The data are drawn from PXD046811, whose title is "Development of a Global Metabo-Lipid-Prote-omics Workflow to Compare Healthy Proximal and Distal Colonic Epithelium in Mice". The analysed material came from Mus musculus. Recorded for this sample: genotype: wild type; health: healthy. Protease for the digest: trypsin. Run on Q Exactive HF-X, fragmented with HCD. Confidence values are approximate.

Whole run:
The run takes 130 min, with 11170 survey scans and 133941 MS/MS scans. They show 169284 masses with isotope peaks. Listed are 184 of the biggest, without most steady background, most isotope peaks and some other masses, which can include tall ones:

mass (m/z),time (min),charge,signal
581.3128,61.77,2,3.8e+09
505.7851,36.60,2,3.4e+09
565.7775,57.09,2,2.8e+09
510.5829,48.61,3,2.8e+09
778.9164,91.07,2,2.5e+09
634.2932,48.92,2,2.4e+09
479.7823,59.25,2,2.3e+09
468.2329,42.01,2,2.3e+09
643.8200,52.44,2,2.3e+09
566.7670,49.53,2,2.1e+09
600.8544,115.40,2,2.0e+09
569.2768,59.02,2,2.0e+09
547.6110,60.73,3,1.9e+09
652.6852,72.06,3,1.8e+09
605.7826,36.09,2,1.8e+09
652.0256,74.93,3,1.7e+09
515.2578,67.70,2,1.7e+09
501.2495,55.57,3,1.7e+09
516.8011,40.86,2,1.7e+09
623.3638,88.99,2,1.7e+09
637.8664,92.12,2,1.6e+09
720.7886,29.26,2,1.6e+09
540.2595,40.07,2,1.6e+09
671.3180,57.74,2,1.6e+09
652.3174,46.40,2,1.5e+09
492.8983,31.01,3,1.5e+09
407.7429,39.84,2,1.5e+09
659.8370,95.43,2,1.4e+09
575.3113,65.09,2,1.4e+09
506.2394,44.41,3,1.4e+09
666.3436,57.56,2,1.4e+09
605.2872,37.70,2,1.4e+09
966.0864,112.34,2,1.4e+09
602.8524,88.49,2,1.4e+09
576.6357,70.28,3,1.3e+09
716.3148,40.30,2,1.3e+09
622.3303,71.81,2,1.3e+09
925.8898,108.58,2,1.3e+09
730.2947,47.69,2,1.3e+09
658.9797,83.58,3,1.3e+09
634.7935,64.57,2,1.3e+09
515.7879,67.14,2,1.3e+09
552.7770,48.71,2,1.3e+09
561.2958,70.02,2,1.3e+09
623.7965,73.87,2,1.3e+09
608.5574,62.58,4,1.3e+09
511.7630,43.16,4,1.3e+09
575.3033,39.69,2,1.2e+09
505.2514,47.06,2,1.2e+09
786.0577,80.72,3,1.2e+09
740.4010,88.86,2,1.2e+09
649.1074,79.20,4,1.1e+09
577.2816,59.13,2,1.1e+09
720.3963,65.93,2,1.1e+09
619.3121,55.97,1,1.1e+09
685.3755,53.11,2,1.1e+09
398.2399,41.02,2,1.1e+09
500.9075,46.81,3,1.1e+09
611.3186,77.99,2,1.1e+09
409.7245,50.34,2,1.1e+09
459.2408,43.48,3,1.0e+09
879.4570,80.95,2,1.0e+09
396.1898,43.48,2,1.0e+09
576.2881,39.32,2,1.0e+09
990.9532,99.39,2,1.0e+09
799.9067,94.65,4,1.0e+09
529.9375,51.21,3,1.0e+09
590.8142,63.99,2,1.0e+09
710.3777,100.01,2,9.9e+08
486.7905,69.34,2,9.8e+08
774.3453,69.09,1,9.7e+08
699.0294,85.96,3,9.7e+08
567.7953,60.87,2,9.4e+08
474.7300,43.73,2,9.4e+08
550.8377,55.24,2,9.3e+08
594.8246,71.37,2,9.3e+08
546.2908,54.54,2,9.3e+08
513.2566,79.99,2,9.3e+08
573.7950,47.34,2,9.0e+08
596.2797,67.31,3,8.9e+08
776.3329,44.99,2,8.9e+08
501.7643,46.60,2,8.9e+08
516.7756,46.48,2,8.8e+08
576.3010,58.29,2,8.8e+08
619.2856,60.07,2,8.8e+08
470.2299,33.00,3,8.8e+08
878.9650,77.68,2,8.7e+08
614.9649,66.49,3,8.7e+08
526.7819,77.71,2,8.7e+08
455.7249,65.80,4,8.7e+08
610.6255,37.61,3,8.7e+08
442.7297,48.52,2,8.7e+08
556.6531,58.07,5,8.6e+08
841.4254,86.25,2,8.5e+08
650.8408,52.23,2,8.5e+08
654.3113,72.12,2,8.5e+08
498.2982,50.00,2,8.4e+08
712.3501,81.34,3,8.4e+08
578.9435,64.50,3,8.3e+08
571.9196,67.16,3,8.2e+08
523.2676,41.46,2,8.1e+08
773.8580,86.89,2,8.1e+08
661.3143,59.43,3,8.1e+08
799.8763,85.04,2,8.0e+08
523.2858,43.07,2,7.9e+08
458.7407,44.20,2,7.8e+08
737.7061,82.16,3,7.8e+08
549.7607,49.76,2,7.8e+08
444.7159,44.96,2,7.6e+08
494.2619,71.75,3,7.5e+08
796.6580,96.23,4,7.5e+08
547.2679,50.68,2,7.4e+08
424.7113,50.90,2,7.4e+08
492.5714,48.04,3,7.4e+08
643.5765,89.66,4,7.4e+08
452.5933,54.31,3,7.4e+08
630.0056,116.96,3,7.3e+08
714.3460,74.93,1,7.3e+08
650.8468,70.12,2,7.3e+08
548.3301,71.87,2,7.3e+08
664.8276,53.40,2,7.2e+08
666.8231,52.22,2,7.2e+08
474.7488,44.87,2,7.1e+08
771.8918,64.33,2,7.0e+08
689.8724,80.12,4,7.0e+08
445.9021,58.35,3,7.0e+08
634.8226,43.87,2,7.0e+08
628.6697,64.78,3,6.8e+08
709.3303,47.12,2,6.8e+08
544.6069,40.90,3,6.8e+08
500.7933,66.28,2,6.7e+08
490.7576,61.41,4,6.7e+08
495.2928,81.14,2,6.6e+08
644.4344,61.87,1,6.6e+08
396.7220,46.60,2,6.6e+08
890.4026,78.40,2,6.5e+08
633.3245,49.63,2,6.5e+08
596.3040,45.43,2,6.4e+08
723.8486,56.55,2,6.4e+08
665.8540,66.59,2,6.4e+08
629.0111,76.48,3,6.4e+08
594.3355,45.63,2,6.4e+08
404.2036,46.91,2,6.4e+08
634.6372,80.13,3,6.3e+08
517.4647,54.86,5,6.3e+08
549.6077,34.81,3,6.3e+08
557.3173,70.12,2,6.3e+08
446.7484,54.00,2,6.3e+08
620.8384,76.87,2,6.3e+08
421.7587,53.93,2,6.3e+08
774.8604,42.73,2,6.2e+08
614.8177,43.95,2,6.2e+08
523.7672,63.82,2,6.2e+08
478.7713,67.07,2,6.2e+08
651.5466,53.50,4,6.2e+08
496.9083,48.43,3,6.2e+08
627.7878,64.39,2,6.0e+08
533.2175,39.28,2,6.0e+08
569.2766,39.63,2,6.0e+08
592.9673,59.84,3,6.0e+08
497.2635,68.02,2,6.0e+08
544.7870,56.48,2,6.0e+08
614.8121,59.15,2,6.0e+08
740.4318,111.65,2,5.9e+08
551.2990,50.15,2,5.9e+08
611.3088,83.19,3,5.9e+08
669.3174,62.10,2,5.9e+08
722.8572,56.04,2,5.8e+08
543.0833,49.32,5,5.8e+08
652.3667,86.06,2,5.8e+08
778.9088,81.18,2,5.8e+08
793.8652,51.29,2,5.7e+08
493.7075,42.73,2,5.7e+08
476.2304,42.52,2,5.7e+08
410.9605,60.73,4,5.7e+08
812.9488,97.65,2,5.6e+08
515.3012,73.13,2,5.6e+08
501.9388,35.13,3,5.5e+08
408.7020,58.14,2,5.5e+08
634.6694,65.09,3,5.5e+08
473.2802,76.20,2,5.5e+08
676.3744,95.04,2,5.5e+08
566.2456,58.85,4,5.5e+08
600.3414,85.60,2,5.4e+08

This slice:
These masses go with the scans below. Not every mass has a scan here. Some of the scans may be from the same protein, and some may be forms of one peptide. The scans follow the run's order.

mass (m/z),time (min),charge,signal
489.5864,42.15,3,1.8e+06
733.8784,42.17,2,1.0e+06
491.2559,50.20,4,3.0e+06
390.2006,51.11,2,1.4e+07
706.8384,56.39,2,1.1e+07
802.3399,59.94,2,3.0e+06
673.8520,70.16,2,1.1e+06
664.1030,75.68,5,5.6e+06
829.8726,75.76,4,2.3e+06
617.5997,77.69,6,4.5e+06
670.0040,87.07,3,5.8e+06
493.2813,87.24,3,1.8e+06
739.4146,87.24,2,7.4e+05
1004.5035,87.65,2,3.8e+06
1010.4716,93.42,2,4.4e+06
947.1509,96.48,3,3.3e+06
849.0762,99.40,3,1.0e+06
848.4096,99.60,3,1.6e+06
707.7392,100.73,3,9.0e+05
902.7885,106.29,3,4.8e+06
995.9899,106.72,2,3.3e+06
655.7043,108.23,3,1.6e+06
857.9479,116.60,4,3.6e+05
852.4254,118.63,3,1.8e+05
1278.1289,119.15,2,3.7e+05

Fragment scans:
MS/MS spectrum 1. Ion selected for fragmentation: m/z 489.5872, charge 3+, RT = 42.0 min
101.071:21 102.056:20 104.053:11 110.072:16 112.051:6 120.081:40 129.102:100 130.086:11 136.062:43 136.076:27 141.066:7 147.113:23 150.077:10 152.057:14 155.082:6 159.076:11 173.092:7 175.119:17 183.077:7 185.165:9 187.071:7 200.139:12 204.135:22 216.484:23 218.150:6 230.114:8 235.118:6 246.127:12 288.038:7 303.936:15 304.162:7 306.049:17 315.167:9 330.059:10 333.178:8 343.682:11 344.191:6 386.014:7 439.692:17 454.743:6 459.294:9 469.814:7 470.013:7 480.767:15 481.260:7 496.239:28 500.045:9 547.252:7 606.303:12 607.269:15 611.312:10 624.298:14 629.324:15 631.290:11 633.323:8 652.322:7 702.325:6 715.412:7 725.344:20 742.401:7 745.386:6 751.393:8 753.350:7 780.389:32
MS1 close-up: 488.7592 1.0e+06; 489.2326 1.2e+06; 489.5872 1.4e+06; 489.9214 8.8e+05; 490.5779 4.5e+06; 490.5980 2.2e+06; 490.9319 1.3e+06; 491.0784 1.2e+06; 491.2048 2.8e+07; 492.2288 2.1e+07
Assigned peaks: 147.113 -> y1; 204.135 -> y2; 333.178 -> y3; 496.239 -> y4; 624.298 -> y5; 725.344 -> y6; 187.071 -> b2; 629.324 -> b7; 315.167 -> b7²⁺; 742.401 -> b8; 129.102 -> y1-H2O; 130.086 -> y1-NH3; 607.269 -> y5-NH3; 611.312 -> b7-H2O; 159.076 -> a2; 344.191 -> internal KGGT; 101.071 -> Q immonium; 102.056 -> E immonium; 136.076 -> Y immonium
Suggested sequence: ADVKGGTLTQYEGK
Confidence: 0.99
From: UTP--glucose-1-phosphate uridylyltransferase (Ugp2, Q91ZJ5)

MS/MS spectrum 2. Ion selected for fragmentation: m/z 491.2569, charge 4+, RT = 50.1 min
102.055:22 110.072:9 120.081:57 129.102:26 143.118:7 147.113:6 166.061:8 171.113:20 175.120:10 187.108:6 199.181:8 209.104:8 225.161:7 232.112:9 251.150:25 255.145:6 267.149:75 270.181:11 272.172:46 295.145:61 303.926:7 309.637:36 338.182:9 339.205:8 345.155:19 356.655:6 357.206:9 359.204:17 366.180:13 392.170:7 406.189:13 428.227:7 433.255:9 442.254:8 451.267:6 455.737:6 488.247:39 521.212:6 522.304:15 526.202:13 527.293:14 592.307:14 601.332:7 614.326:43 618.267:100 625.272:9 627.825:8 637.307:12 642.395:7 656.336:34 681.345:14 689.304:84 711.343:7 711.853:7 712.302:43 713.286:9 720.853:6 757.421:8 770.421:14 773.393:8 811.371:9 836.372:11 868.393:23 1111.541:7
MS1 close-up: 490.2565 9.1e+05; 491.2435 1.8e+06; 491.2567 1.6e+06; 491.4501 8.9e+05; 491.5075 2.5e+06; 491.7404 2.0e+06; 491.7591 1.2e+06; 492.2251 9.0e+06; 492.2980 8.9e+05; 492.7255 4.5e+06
Assigned peaks: 175.120 -> y1; 272.172 -> y2; 488.247 -> y4; 601.332 -> y5; 592.307 -> y10²⁺; 627.825 -> y11²⁺; 656.336 -> y12²⁺; 720.853 -> y13²⁺; 251.150 -> b2; 338.182 -> b3; 451.267 -> b4; 522.304 -> b5; 681.345 -> b13²⁺; 255.145 -> y2-NH3; 711.853 -> y13-H2O²⁺; 433.255 -> b4-H2O; 102.055 -> E immonium; 110.072 -> H immonium
Suggested sequence: IHSLAEGAERPAEISEPR
Confidence: 0.99
From: Large ribosomal subunit protein uL4m (Mrpl4, Q9DCU6)

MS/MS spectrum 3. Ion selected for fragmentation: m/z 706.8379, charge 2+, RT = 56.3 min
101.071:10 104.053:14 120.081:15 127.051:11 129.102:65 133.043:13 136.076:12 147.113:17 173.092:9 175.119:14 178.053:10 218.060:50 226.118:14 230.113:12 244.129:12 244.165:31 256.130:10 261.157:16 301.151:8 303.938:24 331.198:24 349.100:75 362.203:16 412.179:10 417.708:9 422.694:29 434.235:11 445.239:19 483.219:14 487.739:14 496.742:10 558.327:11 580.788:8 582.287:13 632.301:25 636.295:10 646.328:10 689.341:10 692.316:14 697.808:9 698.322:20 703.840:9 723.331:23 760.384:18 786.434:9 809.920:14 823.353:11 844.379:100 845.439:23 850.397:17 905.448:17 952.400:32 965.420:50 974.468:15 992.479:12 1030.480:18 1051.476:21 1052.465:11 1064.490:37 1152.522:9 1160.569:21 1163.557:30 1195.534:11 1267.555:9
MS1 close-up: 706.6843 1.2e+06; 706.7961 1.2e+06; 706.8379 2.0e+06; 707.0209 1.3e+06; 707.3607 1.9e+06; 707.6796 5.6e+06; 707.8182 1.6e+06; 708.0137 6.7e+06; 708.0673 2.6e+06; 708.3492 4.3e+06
Assigned peaks: 147.113 -> y1; 261.157 -> y2; 362.203 -> y3; 692.316 -> b5; 823.353 -> b6; 412.179 -> b6²⁺; 952.400 -> b7; 1051.476 -> b8; 1152.522 -> b9; 129.102 -> y1-H2O; 244.129 -> y2-NH3; 698.322 -> precursor-NH3²⁺; 104.053 -> M immonium; 120.081 -> F immonium; 133.043 -> C(cam) immonium
Suggested sequence: RC[Carbamidomethyl]EFVMEVTNK
Confidence: 0.99
From: UTP--glucose-1-phosphate uridylyltransferase (Ugp2, Q91ZJ5)
Likely co-fragmented peptide: C[Carbamidomethyl]GMVDDQFESPK [z=2] - 218.060 -> b2; 244.165 -> y2; 331.198 -> y3; 349.100 -> b3; 850.397 -> y7; 965.420 -> y8; 1064.490 -> y9; 1195.534 -> y10

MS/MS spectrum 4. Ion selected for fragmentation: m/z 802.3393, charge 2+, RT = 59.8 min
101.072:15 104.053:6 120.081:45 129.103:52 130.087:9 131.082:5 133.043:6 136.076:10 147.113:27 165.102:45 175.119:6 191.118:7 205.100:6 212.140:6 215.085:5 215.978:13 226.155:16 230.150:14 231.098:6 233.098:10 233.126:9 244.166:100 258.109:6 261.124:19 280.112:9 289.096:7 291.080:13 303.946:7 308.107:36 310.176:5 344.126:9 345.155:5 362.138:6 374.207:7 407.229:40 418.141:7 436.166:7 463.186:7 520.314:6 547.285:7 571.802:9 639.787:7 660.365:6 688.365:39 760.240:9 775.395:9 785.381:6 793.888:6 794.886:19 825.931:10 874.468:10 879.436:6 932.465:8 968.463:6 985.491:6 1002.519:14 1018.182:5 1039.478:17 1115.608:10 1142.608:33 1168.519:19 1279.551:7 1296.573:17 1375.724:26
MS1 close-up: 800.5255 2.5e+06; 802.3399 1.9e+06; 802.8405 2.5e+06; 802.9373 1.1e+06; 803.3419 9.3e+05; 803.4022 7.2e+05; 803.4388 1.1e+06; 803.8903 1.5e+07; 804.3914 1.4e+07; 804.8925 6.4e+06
Assigned peaks: 147.113 -> y1; 244.166 -> y2; 407.229 -> y3; 520.314 -> y4; 879.436 -> y7; 1039.478 -> y8; 1168.519 -> y9; 1296.573 -> y10; 308.107 -> b2; 436.166 -> b3; 129.103 -> y1-H2O; 130.087 -> y1-NH3; 226.155 -> y2-H2O; 1279.551 -> y10-NH3; 639.787 -> y10-H2O²⁺; 280.112 -> a2; 374.207 -> internal LYP; 418.141 -> internal C[Carbamidomethyl]QE; 101.072 -> Q immonium; 104.053 -> M immonium; 120.081 -> F immonium; 133.043 -> C(cam) immonium; 136.076 -> Y immonium
Suggested sequence: FC[Carbamidomethyl]QEC[Carbamidomethyl]NNMLYPK
Confidence: 0.99
From: DNA-directed RNA polymerase II subunit RPB9 (Polr2i, P60898)
Likely co-fragmented peptide: TKPYIQVDIGGGQTK [z=2] - 230.150 -> b2; 547.285 -> y6; 660.365 -> y7; 775.395 -> y8; 874.468 -> y9; 1002.519 -> y10; 1115.608 -> b10; 1375.724 -> y13

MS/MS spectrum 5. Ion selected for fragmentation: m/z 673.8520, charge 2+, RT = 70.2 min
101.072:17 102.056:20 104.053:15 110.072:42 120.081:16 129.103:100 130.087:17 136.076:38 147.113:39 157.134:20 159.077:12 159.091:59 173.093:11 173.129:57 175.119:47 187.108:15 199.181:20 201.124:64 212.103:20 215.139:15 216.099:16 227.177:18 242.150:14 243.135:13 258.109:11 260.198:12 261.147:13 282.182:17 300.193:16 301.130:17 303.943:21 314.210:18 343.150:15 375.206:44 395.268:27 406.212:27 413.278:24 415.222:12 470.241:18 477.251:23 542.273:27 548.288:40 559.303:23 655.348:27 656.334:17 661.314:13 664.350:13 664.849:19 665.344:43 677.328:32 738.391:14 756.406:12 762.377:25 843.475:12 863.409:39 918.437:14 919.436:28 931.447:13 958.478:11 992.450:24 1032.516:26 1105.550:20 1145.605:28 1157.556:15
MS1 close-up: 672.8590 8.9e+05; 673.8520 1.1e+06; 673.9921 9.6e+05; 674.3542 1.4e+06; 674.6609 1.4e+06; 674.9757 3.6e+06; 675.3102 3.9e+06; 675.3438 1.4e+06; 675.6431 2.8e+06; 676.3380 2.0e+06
Assigned peaks: 175.119 -> y1; 243.135 -> b2; 542.273 -> b5; 931.447 -> b8; 102.056 -> a1; 215.139 -> a2; 664.849 -> precursor-H2O²⁺; 665.344 -> precursor-NH3²⁺; 101.072 -> Q immonium; 104.053 -> M immonium
Suggested sequence: ELDIAM[Oxidation]IEQLR
Confidence: 0.50
From: Leucine-rich repeat and calponin homology domain-containing protein 1 (Lrch1, P62046), if the peptide is right

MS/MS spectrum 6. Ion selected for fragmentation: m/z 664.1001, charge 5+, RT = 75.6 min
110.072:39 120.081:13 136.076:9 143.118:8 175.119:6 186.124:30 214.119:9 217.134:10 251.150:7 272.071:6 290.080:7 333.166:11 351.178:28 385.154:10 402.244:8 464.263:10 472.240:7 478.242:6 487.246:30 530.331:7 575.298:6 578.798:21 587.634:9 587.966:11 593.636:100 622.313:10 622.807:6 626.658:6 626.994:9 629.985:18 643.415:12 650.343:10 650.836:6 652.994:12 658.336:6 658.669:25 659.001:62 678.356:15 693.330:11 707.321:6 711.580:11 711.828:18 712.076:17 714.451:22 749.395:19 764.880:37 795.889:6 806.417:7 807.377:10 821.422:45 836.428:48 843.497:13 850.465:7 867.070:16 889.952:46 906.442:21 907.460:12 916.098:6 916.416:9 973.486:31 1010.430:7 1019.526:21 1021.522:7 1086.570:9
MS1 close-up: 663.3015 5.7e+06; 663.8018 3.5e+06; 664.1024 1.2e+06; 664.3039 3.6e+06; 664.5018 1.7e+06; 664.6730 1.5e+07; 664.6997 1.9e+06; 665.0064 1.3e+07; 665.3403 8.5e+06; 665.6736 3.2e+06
Assigned peaks: 175.119 -> y1; 658.336 -> y5; 867.070 -> y22³⁺; 916.098 -> y23³⁺; 290.080 -> b2; 272.071 -> b2-H2O; 385.154 -> b3-H2O; 110.072 -> H immonium; 120.081 -> F immonium
Suggested sequence: EC[Carbamidomethyl]LAPFSGGSFFEHEGRPLC[Carbamidomethyl]ENHFHAQR
Confidence: 0.60
From: Transforming growth factor beta-1-induced transcript 1 protein (Tgfb1i1, Q62219), if the peptide is right
Likely co-fragmented peptide: NVHINDNVLHSAFEVGAR [z=3] - 214.119 -> b2; 351.178 -> b3; 402.244 -> y4; 464.263 -> b4; 678.356 -> y6; 693.330 -> b6; 749.395 -> y7; 807.377 -> b7; 836.428 -> y8; 906.442 -> b8; 973.486 -> y9; 1019.526 -> b9; 1086.570 -> y10

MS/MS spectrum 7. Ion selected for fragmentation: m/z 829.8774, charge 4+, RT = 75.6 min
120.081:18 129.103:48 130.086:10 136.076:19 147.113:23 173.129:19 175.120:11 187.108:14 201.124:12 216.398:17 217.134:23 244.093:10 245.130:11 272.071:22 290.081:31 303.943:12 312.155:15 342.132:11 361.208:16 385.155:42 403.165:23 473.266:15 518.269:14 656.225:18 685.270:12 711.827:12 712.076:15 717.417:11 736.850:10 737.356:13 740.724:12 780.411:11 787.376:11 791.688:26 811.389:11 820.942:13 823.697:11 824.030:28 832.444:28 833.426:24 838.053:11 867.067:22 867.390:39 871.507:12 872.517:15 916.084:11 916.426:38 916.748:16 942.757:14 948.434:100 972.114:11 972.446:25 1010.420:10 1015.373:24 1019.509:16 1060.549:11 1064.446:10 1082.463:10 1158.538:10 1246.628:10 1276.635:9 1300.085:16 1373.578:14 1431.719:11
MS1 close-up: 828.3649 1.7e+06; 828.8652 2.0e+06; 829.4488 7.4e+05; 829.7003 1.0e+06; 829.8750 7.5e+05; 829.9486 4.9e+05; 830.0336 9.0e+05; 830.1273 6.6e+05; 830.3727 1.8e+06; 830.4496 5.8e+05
Assigned peaks: 175.120 -> y1; 811.389 -> y13²⁺; 838.053 -> y21³⁺; 1300.085 -> y22²⁺; 867.067 -> y22³⁺; 916.084 -> y23³⁺; 948.434 -> y24³⁺; 972.114 -> y25³⁺; 290.081 -> b2; 403.165 -> b3; 272.071 -> b2-H2O; 385.155 -> b3-H2O; 120.081 -> F immonium; 972.446 -> y25³⁺ M+1
Suggested sequence: EC[Carbamidomethyl]LAPFSGGSFFEHEGRPLC[Carbamidomethyl]ENHFHAQR
Confidence: 0.90
From: Transforming growth factor beta-1-induced transcript 1 protein (Tgfb1i1, Q62219)

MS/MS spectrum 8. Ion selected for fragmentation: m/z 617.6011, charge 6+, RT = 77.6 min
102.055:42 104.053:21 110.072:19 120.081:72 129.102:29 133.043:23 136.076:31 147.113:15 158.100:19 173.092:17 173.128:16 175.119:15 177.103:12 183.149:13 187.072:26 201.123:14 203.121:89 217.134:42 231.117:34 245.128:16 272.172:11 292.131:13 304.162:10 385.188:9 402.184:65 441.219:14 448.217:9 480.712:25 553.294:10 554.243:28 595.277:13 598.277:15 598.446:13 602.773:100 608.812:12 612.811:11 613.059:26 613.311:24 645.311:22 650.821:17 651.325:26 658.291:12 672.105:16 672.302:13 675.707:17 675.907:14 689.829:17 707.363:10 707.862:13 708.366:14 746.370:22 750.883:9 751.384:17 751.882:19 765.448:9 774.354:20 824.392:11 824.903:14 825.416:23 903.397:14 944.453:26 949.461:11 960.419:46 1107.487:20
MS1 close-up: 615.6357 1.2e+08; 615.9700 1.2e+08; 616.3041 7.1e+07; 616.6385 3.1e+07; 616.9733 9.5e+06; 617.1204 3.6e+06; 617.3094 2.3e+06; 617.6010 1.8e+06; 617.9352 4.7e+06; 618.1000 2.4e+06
Assigned peaks: 175.119 -> y1; 304.162 -> y2; 441.219 -> y3; 645.311 -> y5; 774.354 -> y6; 903.397 -> y7; 960.419 -> y8; 480.712 -> y8²⁺; 1107.487 -> y9; 554.243 -> y9²⁺; 602.773 -> y10²⁺; 402.184 -> y10³⁺; 231.117 -> b2; 658.291 -> y11-H2O²⁺; 385.188 -> b4-H2O; 203.121 -> a2; 173.092 -> internal TA; 173.128 -> internal VT-CO; 187.072 -> internal GE; 201.123 -> internal VT; 217.134 -> internal PF-CO; 245.128 -> internal PF; 102.055 -> E immonium; 104.053 -> M immonium; 110.072 -> H immonium; 120.081 -> F immonium; 133.043 -> C(cam) immonium
Suggested sequence: MVTALGTHWHPEHFC[Carbamidomethyl]C[Carbamidomethyl]VSC[Carbamidomethyl]GEPFGEEGFHER
Confidence: 0.90
From: Transforming growth factor beta-1-induced transcript 1 protein (Tgfb1i1, Q62219)

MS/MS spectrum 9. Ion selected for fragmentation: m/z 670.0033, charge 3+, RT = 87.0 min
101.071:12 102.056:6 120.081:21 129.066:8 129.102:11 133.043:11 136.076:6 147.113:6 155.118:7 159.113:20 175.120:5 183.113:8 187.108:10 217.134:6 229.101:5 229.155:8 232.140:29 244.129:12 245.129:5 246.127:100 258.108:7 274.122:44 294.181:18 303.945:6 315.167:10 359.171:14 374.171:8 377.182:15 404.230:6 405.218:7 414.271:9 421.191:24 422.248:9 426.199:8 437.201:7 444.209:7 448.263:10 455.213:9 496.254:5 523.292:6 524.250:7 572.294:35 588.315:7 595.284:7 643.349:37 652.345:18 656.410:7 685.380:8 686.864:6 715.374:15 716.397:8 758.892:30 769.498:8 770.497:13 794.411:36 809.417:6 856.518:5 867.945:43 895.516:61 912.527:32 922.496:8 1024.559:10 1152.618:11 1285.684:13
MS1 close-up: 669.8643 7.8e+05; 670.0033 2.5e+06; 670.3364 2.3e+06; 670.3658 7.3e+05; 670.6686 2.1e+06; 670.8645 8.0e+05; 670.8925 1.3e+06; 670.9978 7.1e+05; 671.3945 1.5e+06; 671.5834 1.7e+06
Assigned peaks: 175.120 -> y1; 232.140 -> y2; 588.315 -> y5; 912.527 -> y8; 1285.684 -> y11; 643.349 -> y11²⁺; 686.864 -> y12²⁺; 715.374 -> y13²⁺; 758.892 -> y14²⁺; 794.411 -> y15²⁺; 867.945 -> y16²⁺; 274.122 -> b2; 421.191 -> b3; 133.043 -> a1; 246.127 -> a2; 217.134 -> internal PF-CO; 245.129 -> internal PF; 374.171 -> internal PFE; 101.071 -> Q immonium; 102.056 -> E immonium; 120.081 -> F immonium
Suggested sequence: C[Carbamidomethyl]LFASGSPFEPVKLQDGR
Confidence: 0.99
From: NAD-dependent malic enzyme, mitochondrial (Me2, Q99KE1)

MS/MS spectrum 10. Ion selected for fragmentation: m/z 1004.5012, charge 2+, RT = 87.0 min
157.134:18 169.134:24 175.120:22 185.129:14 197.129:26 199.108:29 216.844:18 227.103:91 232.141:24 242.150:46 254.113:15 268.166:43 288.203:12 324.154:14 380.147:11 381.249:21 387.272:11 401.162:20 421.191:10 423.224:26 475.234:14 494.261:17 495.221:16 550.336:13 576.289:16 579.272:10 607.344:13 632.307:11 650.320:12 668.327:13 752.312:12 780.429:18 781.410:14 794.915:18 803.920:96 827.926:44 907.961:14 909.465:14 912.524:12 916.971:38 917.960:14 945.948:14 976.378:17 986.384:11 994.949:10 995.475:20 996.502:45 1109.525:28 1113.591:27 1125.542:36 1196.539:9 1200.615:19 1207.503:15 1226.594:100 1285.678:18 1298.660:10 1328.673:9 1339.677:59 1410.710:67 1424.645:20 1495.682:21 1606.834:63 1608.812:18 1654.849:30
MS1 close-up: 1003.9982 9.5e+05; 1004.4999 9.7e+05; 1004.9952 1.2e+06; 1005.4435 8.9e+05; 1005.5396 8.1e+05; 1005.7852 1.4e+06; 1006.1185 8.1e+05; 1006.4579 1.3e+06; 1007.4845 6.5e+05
Same neutral mass as scan 9, at another charge and at about the same time. The peaks in common include scan 9's b3, y1, y2, y8 and y11.
Assigned peaks: 175.120 -> y1; 232.141 -> y2; 475.234 -> y4; 912.524 -> y8; 1285.678 -> y11; 421.191 -> b3
Suggested sequence: C[Carbamidomethyl]LFASGSPFEPVKLQDGR
Confidence: 0.75
From: NAD-dependent malic enzyme, mitochondrial (Me2, Q99KE1), if the peptide is right

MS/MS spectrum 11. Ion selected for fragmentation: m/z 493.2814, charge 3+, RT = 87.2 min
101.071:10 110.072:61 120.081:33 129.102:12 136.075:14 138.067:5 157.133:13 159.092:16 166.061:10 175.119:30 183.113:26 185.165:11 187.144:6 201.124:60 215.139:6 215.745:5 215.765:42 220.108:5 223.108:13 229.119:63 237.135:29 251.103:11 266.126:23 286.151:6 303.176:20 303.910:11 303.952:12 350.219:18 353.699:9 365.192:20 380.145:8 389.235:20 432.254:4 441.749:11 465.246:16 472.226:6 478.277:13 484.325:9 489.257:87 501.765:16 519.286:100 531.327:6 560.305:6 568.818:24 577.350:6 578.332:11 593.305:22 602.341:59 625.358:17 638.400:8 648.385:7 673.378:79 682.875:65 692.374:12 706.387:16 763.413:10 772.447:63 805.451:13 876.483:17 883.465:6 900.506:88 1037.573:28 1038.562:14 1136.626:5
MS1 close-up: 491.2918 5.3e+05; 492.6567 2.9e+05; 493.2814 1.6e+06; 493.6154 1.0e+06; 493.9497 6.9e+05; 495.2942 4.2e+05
Assigned peaks: 175.119 -> y1; 303.176 -> y2; 489.257 -> y3; 602.341 -> y4; 673.378 -> y5; 772.447 -> y6; 900.506 -> y7; 1037.573 -> y8; 519.286 -> y8²⁺; 1136.626 -> y9; 568.818 -> y9²⁺; 625.358 -> y10²⁺; 682.875 -> y11²⁺; 229.119 -> b2; 578.332 -> b5; 706.387 -> b6; 353.699 -> b6²⁺; 805.451 -> b7; 876.483 -> b8; 286.151 -> y2-NH3; 472.226 -> y3-NH3; 883.465 -> y7-NH3; 560.305 -> y9-NH3²⁺; 201.124 -> a2; 237.135 -> internal VH; 266.126 -> internal HQ; 350.219 -> internal IVH; 365.192 -> internal VHQ; 465.246 -> internal DIVH; 478.277 -> internal IVHQ; 101.071 -> Q immonium; 110.072 -> H immonium; 159.092 -> W immonium
Suggested sequence: LDIVHQVAIWQR
Confidence: 0.99
From: Large ribosomal subunit protein uL4m (Mrpl4, Q9DCU6)

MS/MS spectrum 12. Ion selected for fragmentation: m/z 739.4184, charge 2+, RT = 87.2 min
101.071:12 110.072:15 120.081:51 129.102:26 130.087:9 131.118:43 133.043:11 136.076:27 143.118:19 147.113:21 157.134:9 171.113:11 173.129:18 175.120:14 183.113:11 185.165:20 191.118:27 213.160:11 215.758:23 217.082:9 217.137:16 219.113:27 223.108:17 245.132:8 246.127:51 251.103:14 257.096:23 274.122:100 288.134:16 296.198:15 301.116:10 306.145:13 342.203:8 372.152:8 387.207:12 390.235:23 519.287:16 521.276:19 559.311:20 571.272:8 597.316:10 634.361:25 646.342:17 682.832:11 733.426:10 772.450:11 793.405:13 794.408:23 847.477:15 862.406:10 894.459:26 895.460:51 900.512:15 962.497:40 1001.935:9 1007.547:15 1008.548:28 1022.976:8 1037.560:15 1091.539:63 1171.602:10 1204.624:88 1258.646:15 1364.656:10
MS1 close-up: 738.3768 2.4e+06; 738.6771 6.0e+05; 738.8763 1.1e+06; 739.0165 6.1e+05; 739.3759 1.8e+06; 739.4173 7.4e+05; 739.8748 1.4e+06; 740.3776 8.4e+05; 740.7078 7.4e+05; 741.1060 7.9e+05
Same neutral mass as scan 11, at another charge and at about the same time. Shared peaks include that scan's y1, y6, y7, y8 and y8²⁺.
Assigned peaks: 175.120 -> y1; 772.450 -> y6; 900.512 -> y7; 1037.560 -> y8; 519.287 -> y8²⁺; 342.203 -> b3; 101.071 -> Q immonium; 110.072 -> H immonium
Suggested sequence: LDIVHQVAIWQR
Confidence: 0.90
From: Large ribosomal subunit protein uL4m (Mrpl4, Q9DCU6)

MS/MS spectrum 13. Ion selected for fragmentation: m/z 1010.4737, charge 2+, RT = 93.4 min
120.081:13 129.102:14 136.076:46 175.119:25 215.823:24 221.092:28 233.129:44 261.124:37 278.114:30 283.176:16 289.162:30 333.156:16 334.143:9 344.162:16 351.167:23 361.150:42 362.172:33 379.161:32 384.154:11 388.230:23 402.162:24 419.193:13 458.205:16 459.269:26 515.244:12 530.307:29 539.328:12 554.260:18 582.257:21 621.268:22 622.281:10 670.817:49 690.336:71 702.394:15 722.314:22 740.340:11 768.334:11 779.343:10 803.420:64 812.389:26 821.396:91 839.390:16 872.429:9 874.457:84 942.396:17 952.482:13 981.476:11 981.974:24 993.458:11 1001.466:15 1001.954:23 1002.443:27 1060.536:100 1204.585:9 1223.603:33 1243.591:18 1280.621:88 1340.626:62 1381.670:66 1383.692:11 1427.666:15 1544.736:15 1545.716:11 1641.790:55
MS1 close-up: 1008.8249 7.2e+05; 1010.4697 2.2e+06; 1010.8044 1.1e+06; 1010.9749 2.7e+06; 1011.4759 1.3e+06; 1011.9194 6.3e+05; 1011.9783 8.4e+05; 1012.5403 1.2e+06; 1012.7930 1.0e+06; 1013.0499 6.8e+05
Assigned peaks: 175.119 -> y1; 289.162 -> y2; 388.230 -> y3; 459.269 -> y4; 530.307 -> y5; 690.336 -> y6; 803.420 -> y7; 874.457 -> y8; 1060.536 -> y9; 1223.603 -> y10; 1280.621 -> y11; 1381.670 -> y12; 1544.736 -> y13; 1641.790 -> y14; 821.396 -> y14²⁺; 221.092 -> b2; 278.114 -> b3; 379.161 -> b4; 812.389 -> y14-H2O²⁺; 361.150 -> b4-H2O; 458.205 -> b5-H2O; 621.268 -> b6-H2O; 722.314 -> b7-H2O; 779.343 -> b8-H2O; 942.396 -> b9-H2O; 351.167 -> a4; 1001.466 -> precursor-H2O²⁺; 1001.954 -> precursor-NH3²⁺; 233.129 -> internal PY-CO; 261.124 -> internal PY; 344.162 -> internal TPY-H2O; 362.172 -> internal TPY; 419.193 -> internal GTPY; 582.257 -> internal PYTGY; 768.334 -> internal PYTGYW; 136.076 -> Y immonium
Suggested sequence: YGGTPYTGYWALC[Carbamidomethyl]AAVNR
Confidence: 0.99
From: Queuosine 5'-phosphate N-glycosylase/hydrolase (QNG1, G3X8U3)

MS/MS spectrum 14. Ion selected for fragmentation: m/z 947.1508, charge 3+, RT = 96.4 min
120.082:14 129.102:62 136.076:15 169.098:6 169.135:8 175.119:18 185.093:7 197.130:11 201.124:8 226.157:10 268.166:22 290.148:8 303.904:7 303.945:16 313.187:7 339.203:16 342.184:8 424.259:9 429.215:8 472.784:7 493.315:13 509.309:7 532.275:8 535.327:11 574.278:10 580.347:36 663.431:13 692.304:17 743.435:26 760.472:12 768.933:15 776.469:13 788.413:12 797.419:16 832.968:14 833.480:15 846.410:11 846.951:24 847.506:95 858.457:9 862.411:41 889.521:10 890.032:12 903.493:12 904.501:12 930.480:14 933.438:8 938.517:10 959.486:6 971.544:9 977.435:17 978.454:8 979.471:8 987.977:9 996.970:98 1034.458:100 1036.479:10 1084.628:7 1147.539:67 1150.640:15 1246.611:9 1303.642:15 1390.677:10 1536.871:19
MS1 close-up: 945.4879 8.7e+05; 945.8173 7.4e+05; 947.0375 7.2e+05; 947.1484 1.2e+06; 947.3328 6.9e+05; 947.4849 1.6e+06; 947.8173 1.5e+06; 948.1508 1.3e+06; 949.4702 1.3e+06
Assigned peaks: 175.119 -> y1; 290.148 -> y2; 532.275 -> y4; 692.304 -> y5; 862.411 -> y7; 977.435 -> y8; 1034.458 -> y9; 1147.539 -> y10; 574.278 -> y10²⁺; 1246.611 -> y11; 1303.642 -> y12; 1390.677 -> y13; 996.970 -> y19²⁺; 185.093 -> b2; 313.187 -> b3; 509.309 -> b5; 580.347 -> b6; 339.203 -> b7²⁺; 776.469 -> b8; 847.506 -> b9; 424.259 -> b9²⁺; 472.784 -> b10²⁺; 797.419 -> b17²⁺; 846.951 -> b18²⁺; 903.493 -> b19²⁺; 987.977 -> y19-H2O²⁺; 788.413 -> b17-H2O²⁺; 169.098 -> internal AP; 169.135 -> internal PV-CO; 197.130 -> internal PV; 226.157 -> internal PK; 268.166 -> internal PVA; 342.184 -> internal PPF; 429.215 -> internal PPFS; 493.315 -> internal PKPVA; 535.327 -> internal PVAPVA; 120.082 -> F immonium
Suggested sequence: SPKPVAPVAPPFSSSSGVLGN[Deamidated]GLC[Carbamidomethyl]ELDR
Confidence: 0.99
From: Transforming growth factor beta-1-induced transcript 1 protein (Tgfb1i1, Q62219)

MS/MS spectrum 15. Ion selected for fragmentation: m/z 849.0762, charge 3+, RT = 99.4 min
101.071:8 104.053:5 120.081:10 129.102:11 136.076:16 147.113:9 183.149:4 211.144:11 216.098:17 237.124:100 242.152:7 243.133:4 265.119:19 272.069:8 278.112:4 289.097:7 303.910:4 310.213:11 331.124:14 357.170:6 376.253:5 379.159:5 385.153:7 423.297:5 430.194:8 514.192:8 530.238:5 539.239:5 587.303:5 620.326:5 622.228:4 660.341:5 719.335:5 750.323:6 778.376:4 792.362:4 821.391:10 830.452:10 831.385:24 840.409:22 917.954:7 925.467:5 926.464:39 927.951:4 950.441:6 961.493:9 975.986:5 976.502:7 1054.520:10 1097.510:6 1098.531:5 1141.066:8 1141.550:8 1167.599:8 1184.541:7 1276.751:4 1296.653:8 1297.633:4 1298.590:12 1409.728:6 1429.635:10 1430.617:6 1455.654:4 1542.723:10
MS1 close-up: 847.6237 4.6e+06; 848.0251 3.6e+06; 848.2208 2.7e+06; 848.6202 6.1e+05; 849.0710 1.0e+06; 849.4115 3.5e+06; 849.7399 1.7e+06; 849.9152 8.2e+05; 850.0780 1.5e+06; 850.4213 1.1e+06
Assigned peaks: 147.113 -> y1; 376.253 -> y3; 620.326 -> y5; 950.441 -> y8; 1097.510 -> y9; 1184.541 -> y10; 1298.590 -> y11; 1429.635 -> y12; 1542.723 -> y13; 821.391 -> y14²⁺; 926.464 -> y16²⁺; 975.986 -> y17²⁺; 1141.066 -> y20²⁺; 265.119 -> b2; 379.159 -> b3; 129.102 -> y1-H2O; 917.954 -> y16-NH3²⁺; 237.124 -> a2; 183.149 -> internal PL-CO; 211.144 -> internal PL; 216.098 -> internal NT; 278.112 -> internal YN; 310.213 -> internal VPL; 331.124 -> internal NTD; 423.297 -> internal PLVL; 430.194 -> internal NTDV; 104.053 -> M immonium; 120.081 -> F immonium; 136.076 -> Y immonium
Suggested sequence: TYNTDVPLVLMNSFNTDEDTKK
Confidence: 0.99
From: UTP--glucose-1-phosphate uridylyltransferase (Ugp2, Q91ZJ5)

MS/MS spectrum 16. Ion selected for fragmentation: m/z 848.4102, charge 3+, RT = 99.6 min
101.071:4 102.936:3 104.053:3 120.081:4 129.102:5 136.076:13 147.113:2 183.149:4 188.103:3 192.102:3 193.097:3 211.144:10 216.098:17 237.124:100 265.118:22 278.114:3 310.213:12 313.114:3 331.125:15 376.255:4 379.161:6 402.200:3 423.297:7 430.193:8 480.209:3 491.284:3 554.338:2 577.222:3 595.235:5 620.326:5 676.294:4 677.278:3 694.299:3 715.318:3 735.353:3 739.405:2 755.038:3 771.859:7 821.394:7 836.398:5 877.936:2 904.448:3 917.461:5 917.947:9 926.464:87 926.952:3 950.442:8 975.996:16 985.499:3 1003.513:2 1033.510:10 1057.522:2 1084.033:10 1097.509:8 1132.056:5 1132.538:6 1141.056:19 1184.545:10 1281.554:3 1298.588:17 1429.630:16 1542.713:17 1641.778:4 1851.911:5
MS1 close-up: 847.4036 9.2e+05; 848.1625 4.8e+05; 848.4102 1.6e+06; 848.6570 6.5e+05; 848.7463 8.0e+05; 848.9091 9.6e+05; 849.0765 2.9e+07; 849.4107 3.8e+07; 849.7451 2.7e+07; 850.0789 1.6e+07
Assigned peaks: none
Suggested sequence: unknown

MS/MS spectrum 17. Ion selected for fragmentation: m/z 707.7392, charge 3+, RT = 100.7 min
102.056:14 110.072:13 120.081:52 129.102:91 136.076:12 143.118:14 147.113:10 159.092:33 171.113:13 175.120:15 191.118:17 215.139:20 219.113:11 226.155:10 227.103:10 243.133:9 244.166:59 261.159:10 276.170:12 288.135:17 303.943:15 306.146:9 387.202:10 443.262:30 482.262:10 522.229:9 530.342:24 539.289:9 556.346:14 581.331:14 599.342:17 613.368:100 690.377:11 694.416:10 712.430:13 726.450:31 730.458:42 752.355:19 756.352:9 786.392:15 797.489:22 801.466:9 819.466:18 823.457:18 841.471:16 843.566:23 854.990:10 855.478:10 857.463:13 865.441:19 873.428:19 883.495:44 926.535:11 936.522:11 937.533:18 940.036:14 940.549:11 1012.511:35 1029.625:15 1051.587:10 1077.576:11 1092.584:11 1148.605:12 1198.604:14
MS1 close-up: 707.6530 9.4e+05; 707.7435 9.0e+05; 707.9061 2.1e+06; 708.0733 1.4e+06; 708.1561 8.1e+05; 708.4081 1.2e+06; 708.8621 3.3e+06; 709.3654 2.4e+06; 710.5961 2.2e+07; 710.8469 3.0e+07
Assigned peaks: 175.120 -> y1; 530.342 -> y5; 730.458 -> y7; 1029.625 -> y9; 276.170 -> b2; 1092.584 -> b9; 120.081 -> F immonium; 159.092 -> W immonium
Suggested sequence: FKIFNTNNLWISLGAVKR
Confidence: 0.90
From: UTP--glucose-1-phosphate uridylyltransferase (Ugp2, Q91ZJ5)
Likely co-fragmented peptide: EIKEVIELPVKHPELFEALGIAQPK [z=4] - 147.113 -> y1; 243.133 -> b2; 244.166 -> y2; 443.262 -> y4; 556.346 -> y5; 599.342 -> b5; 613.368 -> y6; 712.430 -> b6; 726.450 -> y7; 797.489 -> y8; 841.471 -> b7; 926.535 -> y9

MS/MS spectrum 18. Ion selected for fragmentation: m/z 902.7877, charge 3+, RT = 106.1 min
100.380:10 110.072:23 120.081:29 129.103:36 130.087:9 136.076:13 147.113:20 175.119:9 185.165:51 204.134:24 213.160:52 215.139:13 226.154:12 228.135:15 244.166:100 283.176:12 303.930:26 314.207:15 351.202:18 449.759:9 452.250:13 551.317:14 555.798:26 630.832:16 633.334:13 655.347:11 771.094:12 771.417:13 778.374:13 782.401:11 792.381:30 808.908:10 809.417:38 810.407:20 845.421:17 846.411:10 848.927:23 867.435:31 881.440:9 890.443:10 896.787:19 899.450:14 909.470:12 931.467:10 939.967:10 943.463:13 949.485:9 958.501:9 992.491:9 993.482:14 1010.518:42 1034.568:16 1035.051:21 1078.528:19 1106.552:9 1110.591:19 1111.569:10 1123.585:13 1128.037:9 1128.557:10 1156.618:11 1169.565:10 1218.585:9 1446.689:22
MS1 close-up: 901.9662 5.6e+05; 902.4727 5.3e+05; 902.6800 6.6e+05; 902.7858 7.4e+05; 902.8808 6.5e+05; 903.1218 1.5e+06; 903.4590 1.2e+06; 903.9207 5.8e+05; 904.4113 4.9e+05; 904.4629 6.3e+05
Assigned peaks: 147.113 -> y1; 204.134 -> y2; 351.202 -> y3; 452.250 -> y4; 551.317 -> y5; 810.407 -> y8; 909.470 -> y9; 1010.518 -> y10; 1123.585 -> y11; 630.832 -> y12²⁺; 809.417 -> y15²⁺; 931.467 -> y17²⁺; 633.334 -> b5; 845.421 -> b7; 1218.585 -> b10; 1446.689 -> b12; 792.381 -> b13²⁺; 848.927 -> b14²⁺; 899.450 -> b15²⁺; 992.491 -> b17²⁺; 1078.528 -> b19²⁺; 1128.037 -> b20²⁺; 129.103 -> y1-H2O; 130.087 -> y1-NH3; 993.482 -> y10-NH3; 1106.552 -> y11-NH3; 1128.557 -> y21-H2O²⁺; 890.443 -> b15-H2O²⁺; 939.967 -> b16-H2O²⁺; 1169.565 -> b21-H2O²⁺; 896.787 -> precursor-H2O³⁺; 215.139 -> internal LT; 314.207 -> internal LTV; 110.072 -> H immonium; 120.081 -> F immonium
Suggested sequence: RFESIPDMLELDHLTVSGDVTFGK
Confidence: 0.98
From: UTP--glucose-1-phosphate uridylyltransferase (Ugp2, Q91ZJ5)

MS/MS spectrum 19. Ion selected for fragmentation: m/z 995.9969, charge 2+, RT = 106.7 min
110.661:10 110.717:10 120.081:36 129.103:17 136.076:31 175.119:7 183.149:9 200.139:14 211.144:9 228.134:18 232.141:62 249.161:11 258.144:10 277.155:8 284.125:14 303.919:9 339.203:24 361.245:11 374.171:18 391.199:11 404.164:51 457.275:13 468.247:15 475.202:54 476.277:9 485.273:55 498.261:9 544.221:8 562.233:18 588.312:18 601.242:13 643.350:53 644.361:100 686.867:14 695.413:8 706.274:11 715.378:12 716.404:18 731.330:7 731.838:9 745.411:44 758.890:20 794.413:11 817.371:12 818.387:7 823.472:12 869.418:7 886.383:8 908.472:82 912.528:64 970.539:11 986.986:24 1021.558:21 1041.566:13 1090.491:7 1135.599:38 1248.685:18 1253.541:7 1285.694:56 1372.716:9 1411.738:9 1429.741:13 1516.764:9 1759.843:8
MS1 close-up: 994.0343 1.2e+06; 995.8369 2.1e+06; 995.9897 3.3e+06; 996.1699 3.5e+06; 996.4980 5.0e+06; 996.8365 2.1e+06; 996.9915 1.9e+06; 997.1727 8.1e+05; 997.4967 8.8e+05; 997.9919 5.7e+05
Assigned peaks: 175.119 -> y1; 232.141 -> y2; 588.312 -> y5; 716.404 -> y6; 912.528 -> y8; 1041.566 -> y9; 1285.694 -> y11; 643.350 -> y11²⁺; 1372.716 -> y12; 686.867 -> y12²⁺; 1429.741 -> y13; 715.378 -> y13²⁺; 794.413 -> y15²⁺; 404.164 -> b3; 475.202 -> b4; 562.233 -> b5; 1516.764 -> b14; 1759.843 -> b16; 1411.738 -> y13-H2O; 544.221 -> b5-H2O; 601.242 -> b6-H2O; 986.986 -> precursor-H2O²⁺; 374.171 -> internal PFE; 485.273 -> internal KLQD; 120.081 -> F immonium
Suggested sequence: C[Pyro-carbamidomethyl]LFASGSPFEPVKLQDGR
Confidence: 0.40
From: NAD-dependent malic enzyme, mitochondrial (Me2, Q99KE1), if the peptide is right

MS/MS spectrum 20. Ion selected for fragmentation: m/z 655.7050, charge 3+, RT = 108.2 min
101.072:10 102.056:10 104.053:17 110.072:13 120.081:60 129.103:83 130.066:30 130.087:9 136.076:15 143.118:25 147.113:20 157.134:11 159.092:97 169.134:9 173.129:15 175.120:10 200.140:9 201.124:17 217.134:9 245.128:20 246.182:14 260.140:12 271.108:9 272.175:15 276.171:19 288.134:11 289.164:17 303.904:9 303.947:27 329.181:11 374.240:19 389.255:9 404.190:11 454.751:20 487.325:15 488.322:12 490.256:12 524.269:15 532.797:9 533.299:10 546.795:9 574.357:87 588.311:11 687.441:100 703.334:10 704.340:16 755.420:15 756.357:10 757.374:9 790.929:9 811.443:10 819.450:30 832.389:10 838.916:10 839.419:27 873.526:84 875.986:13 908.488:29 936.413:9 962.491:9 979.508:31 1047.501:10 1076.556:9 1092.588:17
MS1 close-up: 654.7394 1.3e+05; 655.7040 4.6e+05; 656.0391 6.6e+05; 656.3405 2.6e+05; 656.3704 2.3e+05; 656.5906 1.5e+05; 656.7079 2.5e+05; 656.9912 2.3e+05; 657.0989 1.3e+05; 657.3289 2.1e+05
Relative to scan 17, the neutral mass is about 156.10 Da lighter. Recurring here: that scan's b2 and b9. Moved by the same mass: scan 17's y5 to 374.240 (y4 here), y7 to 574.357 (y6 here), y9 to 873.526 (y8 here).
Assigned peaks: 147.113 -> y1; 246.182 -> y2; 374.240 -> y4; 487.325 -> y5; 574.357 -> y6; 687.441 -> y7; 873.526 -> y8; 276.171 -> b2; 389.255 -> b3; 979.508 -> b8; 490.256 -> b8²⁺; 1092.588 -> b9; 546.795 -> b9²⁺; 129.103 -> y1-H2O; 130.087 -> y1-NH3; 173.129 -> internal IS-CO; 201.124 -> internal IS; 329.181 -> internal SLGA; 120.081 -> F immonium; 159.092 -> W immonium
Suggested sequence: FKIFNTNNLWISLGAVK
Confidence: 0.99
From: UTP--glucose-1-phosphate uridylyltransferase (Ugp2, Q91ZJ5)

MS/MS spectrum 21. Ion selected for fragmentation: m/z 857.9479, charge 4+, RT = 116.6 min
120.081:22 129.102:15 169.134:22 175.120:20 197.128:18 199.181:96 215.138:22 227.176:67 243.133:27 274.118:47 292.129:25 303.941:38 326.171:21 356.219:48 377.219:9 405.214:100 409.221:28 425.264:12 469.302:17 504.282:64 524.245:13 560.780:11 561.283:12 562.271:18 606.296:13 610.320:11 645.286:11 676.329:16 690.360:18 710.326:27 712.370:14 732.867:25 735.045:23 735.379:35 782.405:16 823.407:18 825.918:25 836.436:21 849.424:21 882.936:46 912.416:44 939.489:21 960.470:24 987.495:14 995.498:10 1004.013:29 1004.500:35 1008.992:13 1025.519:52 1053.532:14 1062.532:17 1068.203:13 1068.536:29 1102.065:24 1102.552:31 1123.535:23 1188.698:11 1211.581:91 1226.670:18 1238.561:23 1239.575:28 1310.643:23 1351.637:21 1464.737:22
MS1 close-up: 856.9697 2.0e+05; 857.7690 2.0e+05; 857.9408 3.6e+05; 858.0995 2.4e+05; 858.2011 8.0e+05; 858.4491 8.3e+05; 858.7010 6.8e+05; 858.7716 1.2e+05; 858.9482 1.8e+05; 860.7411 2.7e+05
Assigned peaks: 175.120 -> y1; 409.221 -> y3; 524.245 -> y4; 710.326 -> y5; 823.407 -> y6; 960.470 -> y7; 1123.535 -> y8; 562.271 -> y8²⁺; 1238.561 -> y9; 1351.637 -> y10; 676.329 -> y10²⁺; 1464.737 -> y11; 732.867 -> y11²⁺; 782.405 -> y12²⁺; 825.918 -> y13²⁺; 882.936 -> y14²⁺; 939.489 -> y15²⁺; 1004.013 -> y16²⁺; 1053.532 -> y17²⁺; 1102.065 -> y18²⁺; 735.045 -> y18³⁺; 987.495 -> y25³⁺; 1068.203 -> y27³⁺; 227.176 -> b2; 356.219 -> b3; 469.302 -> b4; 1226.670 -> b11; 995.498 -> y16-NH3²⁺; 199.181 -> a2; 169.134 -> internal PV-CO; 197.128 -> internal PV; 215.138 -> internal LE-CO; 243.133 -> internal LE; 326.171 -> internal PVE; 735.379 -> y18³⁺ M+1; 1068.536 -> y27³⁺ M+1
Suggested sequence: LLELLEKGENSPVEINSVLLDYHLWDYAR
Confidence: 0.99
From: Queuosine 5'-phosphate N-glycosylase/hydrolase (QNG1, G3X8U3)

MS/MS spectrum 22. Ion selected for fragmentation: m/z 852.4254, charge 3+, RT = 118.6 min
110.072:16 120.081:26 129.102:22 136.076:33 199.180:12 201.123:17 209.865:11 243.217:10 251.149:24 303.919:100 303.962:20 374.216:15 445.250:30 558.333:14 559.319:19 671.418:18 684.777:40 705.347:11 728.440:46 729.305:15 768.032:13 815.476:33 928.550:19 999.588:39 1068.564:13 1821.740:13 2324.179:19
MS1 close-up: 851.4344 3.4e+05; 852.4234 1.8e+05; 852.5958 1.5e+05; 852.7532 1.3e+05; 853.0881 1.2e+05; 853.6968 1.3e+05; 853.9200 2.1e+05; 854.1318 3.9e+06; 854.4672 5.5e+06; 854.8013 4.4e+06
Assigned peaks: 374.216 -> y3; 445.250 -> y4; 558.333 -> y5; 671.418 -> y6; 728.440 -> y7; 815.476 -> y8; 928.550 -> y9; 999.588 -> y10; 201.123 -> internal LS; 120.081 -> F immonium; 136.076 -> Y immonium
Suggested sequence: YC[Carbamidomethyl]TFNDDIQGTAAVALSGLLAAQR
Confidence: 0.90
From: NAD-dependent malic enzyme, mitochondrial (Me2, Q99KE1)

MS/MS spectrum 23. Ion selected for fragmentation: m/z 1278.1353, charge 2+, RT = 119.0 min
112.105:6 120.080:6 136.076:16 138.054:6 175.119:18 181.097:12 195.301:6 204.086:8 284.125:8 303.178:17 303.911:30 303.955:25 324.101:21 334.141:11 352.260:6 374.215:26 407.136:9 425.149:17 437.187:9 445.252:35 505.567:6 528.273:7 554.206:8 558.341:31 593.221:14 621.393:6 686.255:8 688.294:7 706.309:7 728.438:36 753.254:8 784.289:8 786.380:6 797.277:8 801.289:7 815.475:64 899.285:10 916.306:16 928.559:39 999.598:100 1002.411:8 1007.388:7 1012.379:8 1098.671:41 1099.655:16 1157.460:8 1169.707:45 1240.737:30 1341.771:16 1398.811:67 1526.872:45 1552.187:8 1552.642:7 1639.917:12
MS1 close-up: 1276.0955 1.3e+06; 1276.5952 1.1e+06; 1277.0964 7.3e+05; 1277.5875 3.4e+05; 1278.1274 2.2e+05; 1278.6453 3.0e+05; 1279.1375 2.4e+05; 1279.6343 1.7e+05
The same neutral mass as scan 22, in a different charge state and at about the same time. Recurring here: that scan's y3, y4, y5, y7, y8, y9 and y10.
Assigned peaks: 175.119 -> y1; 303.178 -> y2; 374.215 -> y3; 445.252 -> y4; 558.341 -> y5; 728.438 -> y7; 815.475 -> y8; 928.559 -> y9; 999.598 -> y10; 1098.671 -> y11; 1169.707 -> y12; 1240.737 -> y13; 1341.771 -> y14; 1398.811 -> y15; 1526.872 -> y16; 324.101 -> b2; 425.149 -> b3; 686.255 -> b5; 801.289 -> b6; 916.306 -> b7; 1157.460 -> b9; 407.136 -> b3-H2O; 554.206 -> b4-H2O; 899.285 -> b7-NH3; 1012.379 -> b8-NH3; 120.080 -> F immonium; 136.076 -> Y immonium
Suggested sequence: YC[Carbamidomethyl]TFNDDIQGTAAVALSGLLAAQR
Confidence: 0.99
From: NAD-dependent malic enzyme, mitochondrial (Me2, Q99KE1)

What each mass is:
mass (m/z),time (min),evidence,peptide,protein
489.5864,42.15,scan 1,ADVKGGTLTQYEGK,Ugp2
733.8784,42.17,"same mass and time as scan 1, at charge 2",ADVKGGTLTQYEGK,Ugp2
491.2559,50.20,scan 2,IHSLAEGAERPAEISEPR,Mrpl4
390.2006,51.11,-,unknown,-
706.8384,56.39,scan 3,RC[Carbamidomethyl]EFVMEVTNK,Ugp2
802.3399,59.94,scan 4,FC[Carbamidomethyl]QEC[Carbamidomethyl]NNMLYPK,Polr2i
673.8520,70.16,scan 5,ELDIAM[Oxidation]IEQLR (only a guess),"Lrch1, if the peptide is right"
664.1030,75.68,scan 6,EC[Carbamidomethyl]LAPFSGGSFFEHEGRPLC[Carbamidomethyl]ENHFHAQR (uncertain),"Tgfb1i1, if the peptide is right"
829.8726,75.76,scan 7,EC[Carbamidomethyl]LAPFSGGSFFEHEGRPLC[Carbamidomethyl]ENHFHAQR,Tgfb1i1
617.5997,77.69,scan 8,MVTALGTHWHPEHFC[Carbamidomethyl]C[Carbamidomethyl]VSC[Carbamidomethyl]GEPFGEEGFHER,Tgfb1i1
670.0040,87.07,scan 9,C[Carbamidomethyl]LFASGSPFEPVKLQDGR,Me2
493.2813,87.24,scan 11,LDIVHQVAIWQR,Mrpl4
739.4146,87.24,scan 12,LDIVHQVAIWQR,Mrpl4
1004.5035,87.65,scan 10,C[Carbamidomethyl]LFASGSPFEPVKLQDGR (uncertain),"Me2, if the peptide is right"
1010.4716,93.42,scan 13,YGGTPYTGYWALC[Carbamidomethyl]AAVNR,QNG1
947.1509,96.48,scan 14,SPKPVAPVAPPFSSSSGVLGN[Deamidated]GLC[Carbamidomethyl]ELDR,Tgfb1i1
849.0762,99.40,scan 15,TYNTDVPLVLMNSFNTDEDTKK,Ugp2
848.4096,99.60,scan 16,unknown,-
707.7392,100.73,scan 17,FKIFNTNNLWISLGAVKR,Ugp2
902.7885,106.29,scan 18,RFESIPDMLELDHLTVSGDVTFGK,Ugp2
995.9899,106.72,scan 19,C[Pyro-carbamidomethyl]LFASGSPFEPVKLQDGR (only a guess),"Me2, if the peptide is right"
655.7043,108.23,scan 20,FKIFNTNNLWISLGAVK,Ugp2
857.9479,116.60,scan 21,LLELLEKGENSPVEINSVLLDYHLWDYAR,QNG1
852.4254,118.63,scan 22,YC[Carbamidomethyl]TFNDDIQGTAAVALSGLLAAQR,Me2
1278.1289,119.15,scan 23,YC[Carbamidomethyl]TFNDDIQGTAAVALSGLLAAQR,Me2

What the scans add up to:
- Scans 1, 3, 15, 17, 18 and 20: 6 peptides of UTP--glucose-1-phosphate uridylyltransferase (Ugp2, Q91ZJ5). These scans cover residues 152-173, 275-285, 288-301, 324-341 and 445-468 of its 508 residues.
- Scans 2, 11 and 12: 2 peptides of Large ribosomal subunit protein uL4m (Mrpl4, Q9DCU6). These scans cover residues 21-38 and 93-104 of its 294 residues.
- Scans 7, 8 and 14: 3 peptides of Transforming growth factor beta-1-induced transcript 1 protein (Tgfb1i1, Q62219). These scans cover residues 68-95, 298-328 and 374-401 of its 461 residues. Scan 6 may belong here too.
- Scans 9, 22 and 23: 2 peptides of NAD-dependent malic enzyme, mitochondrial (Me2, Q99KE1). These scans cover residues 273-296 and 441-458 of its 589 residues. Scans 10 and 19 may belong here too.
- Scans 13 and 21: 2 peptides of Queuosine 5'-phosphate N-glycosylase/hydrolase (QNG1, G3X8U3). These scans cover residues 89-106 and 291-319 of its 338 residues.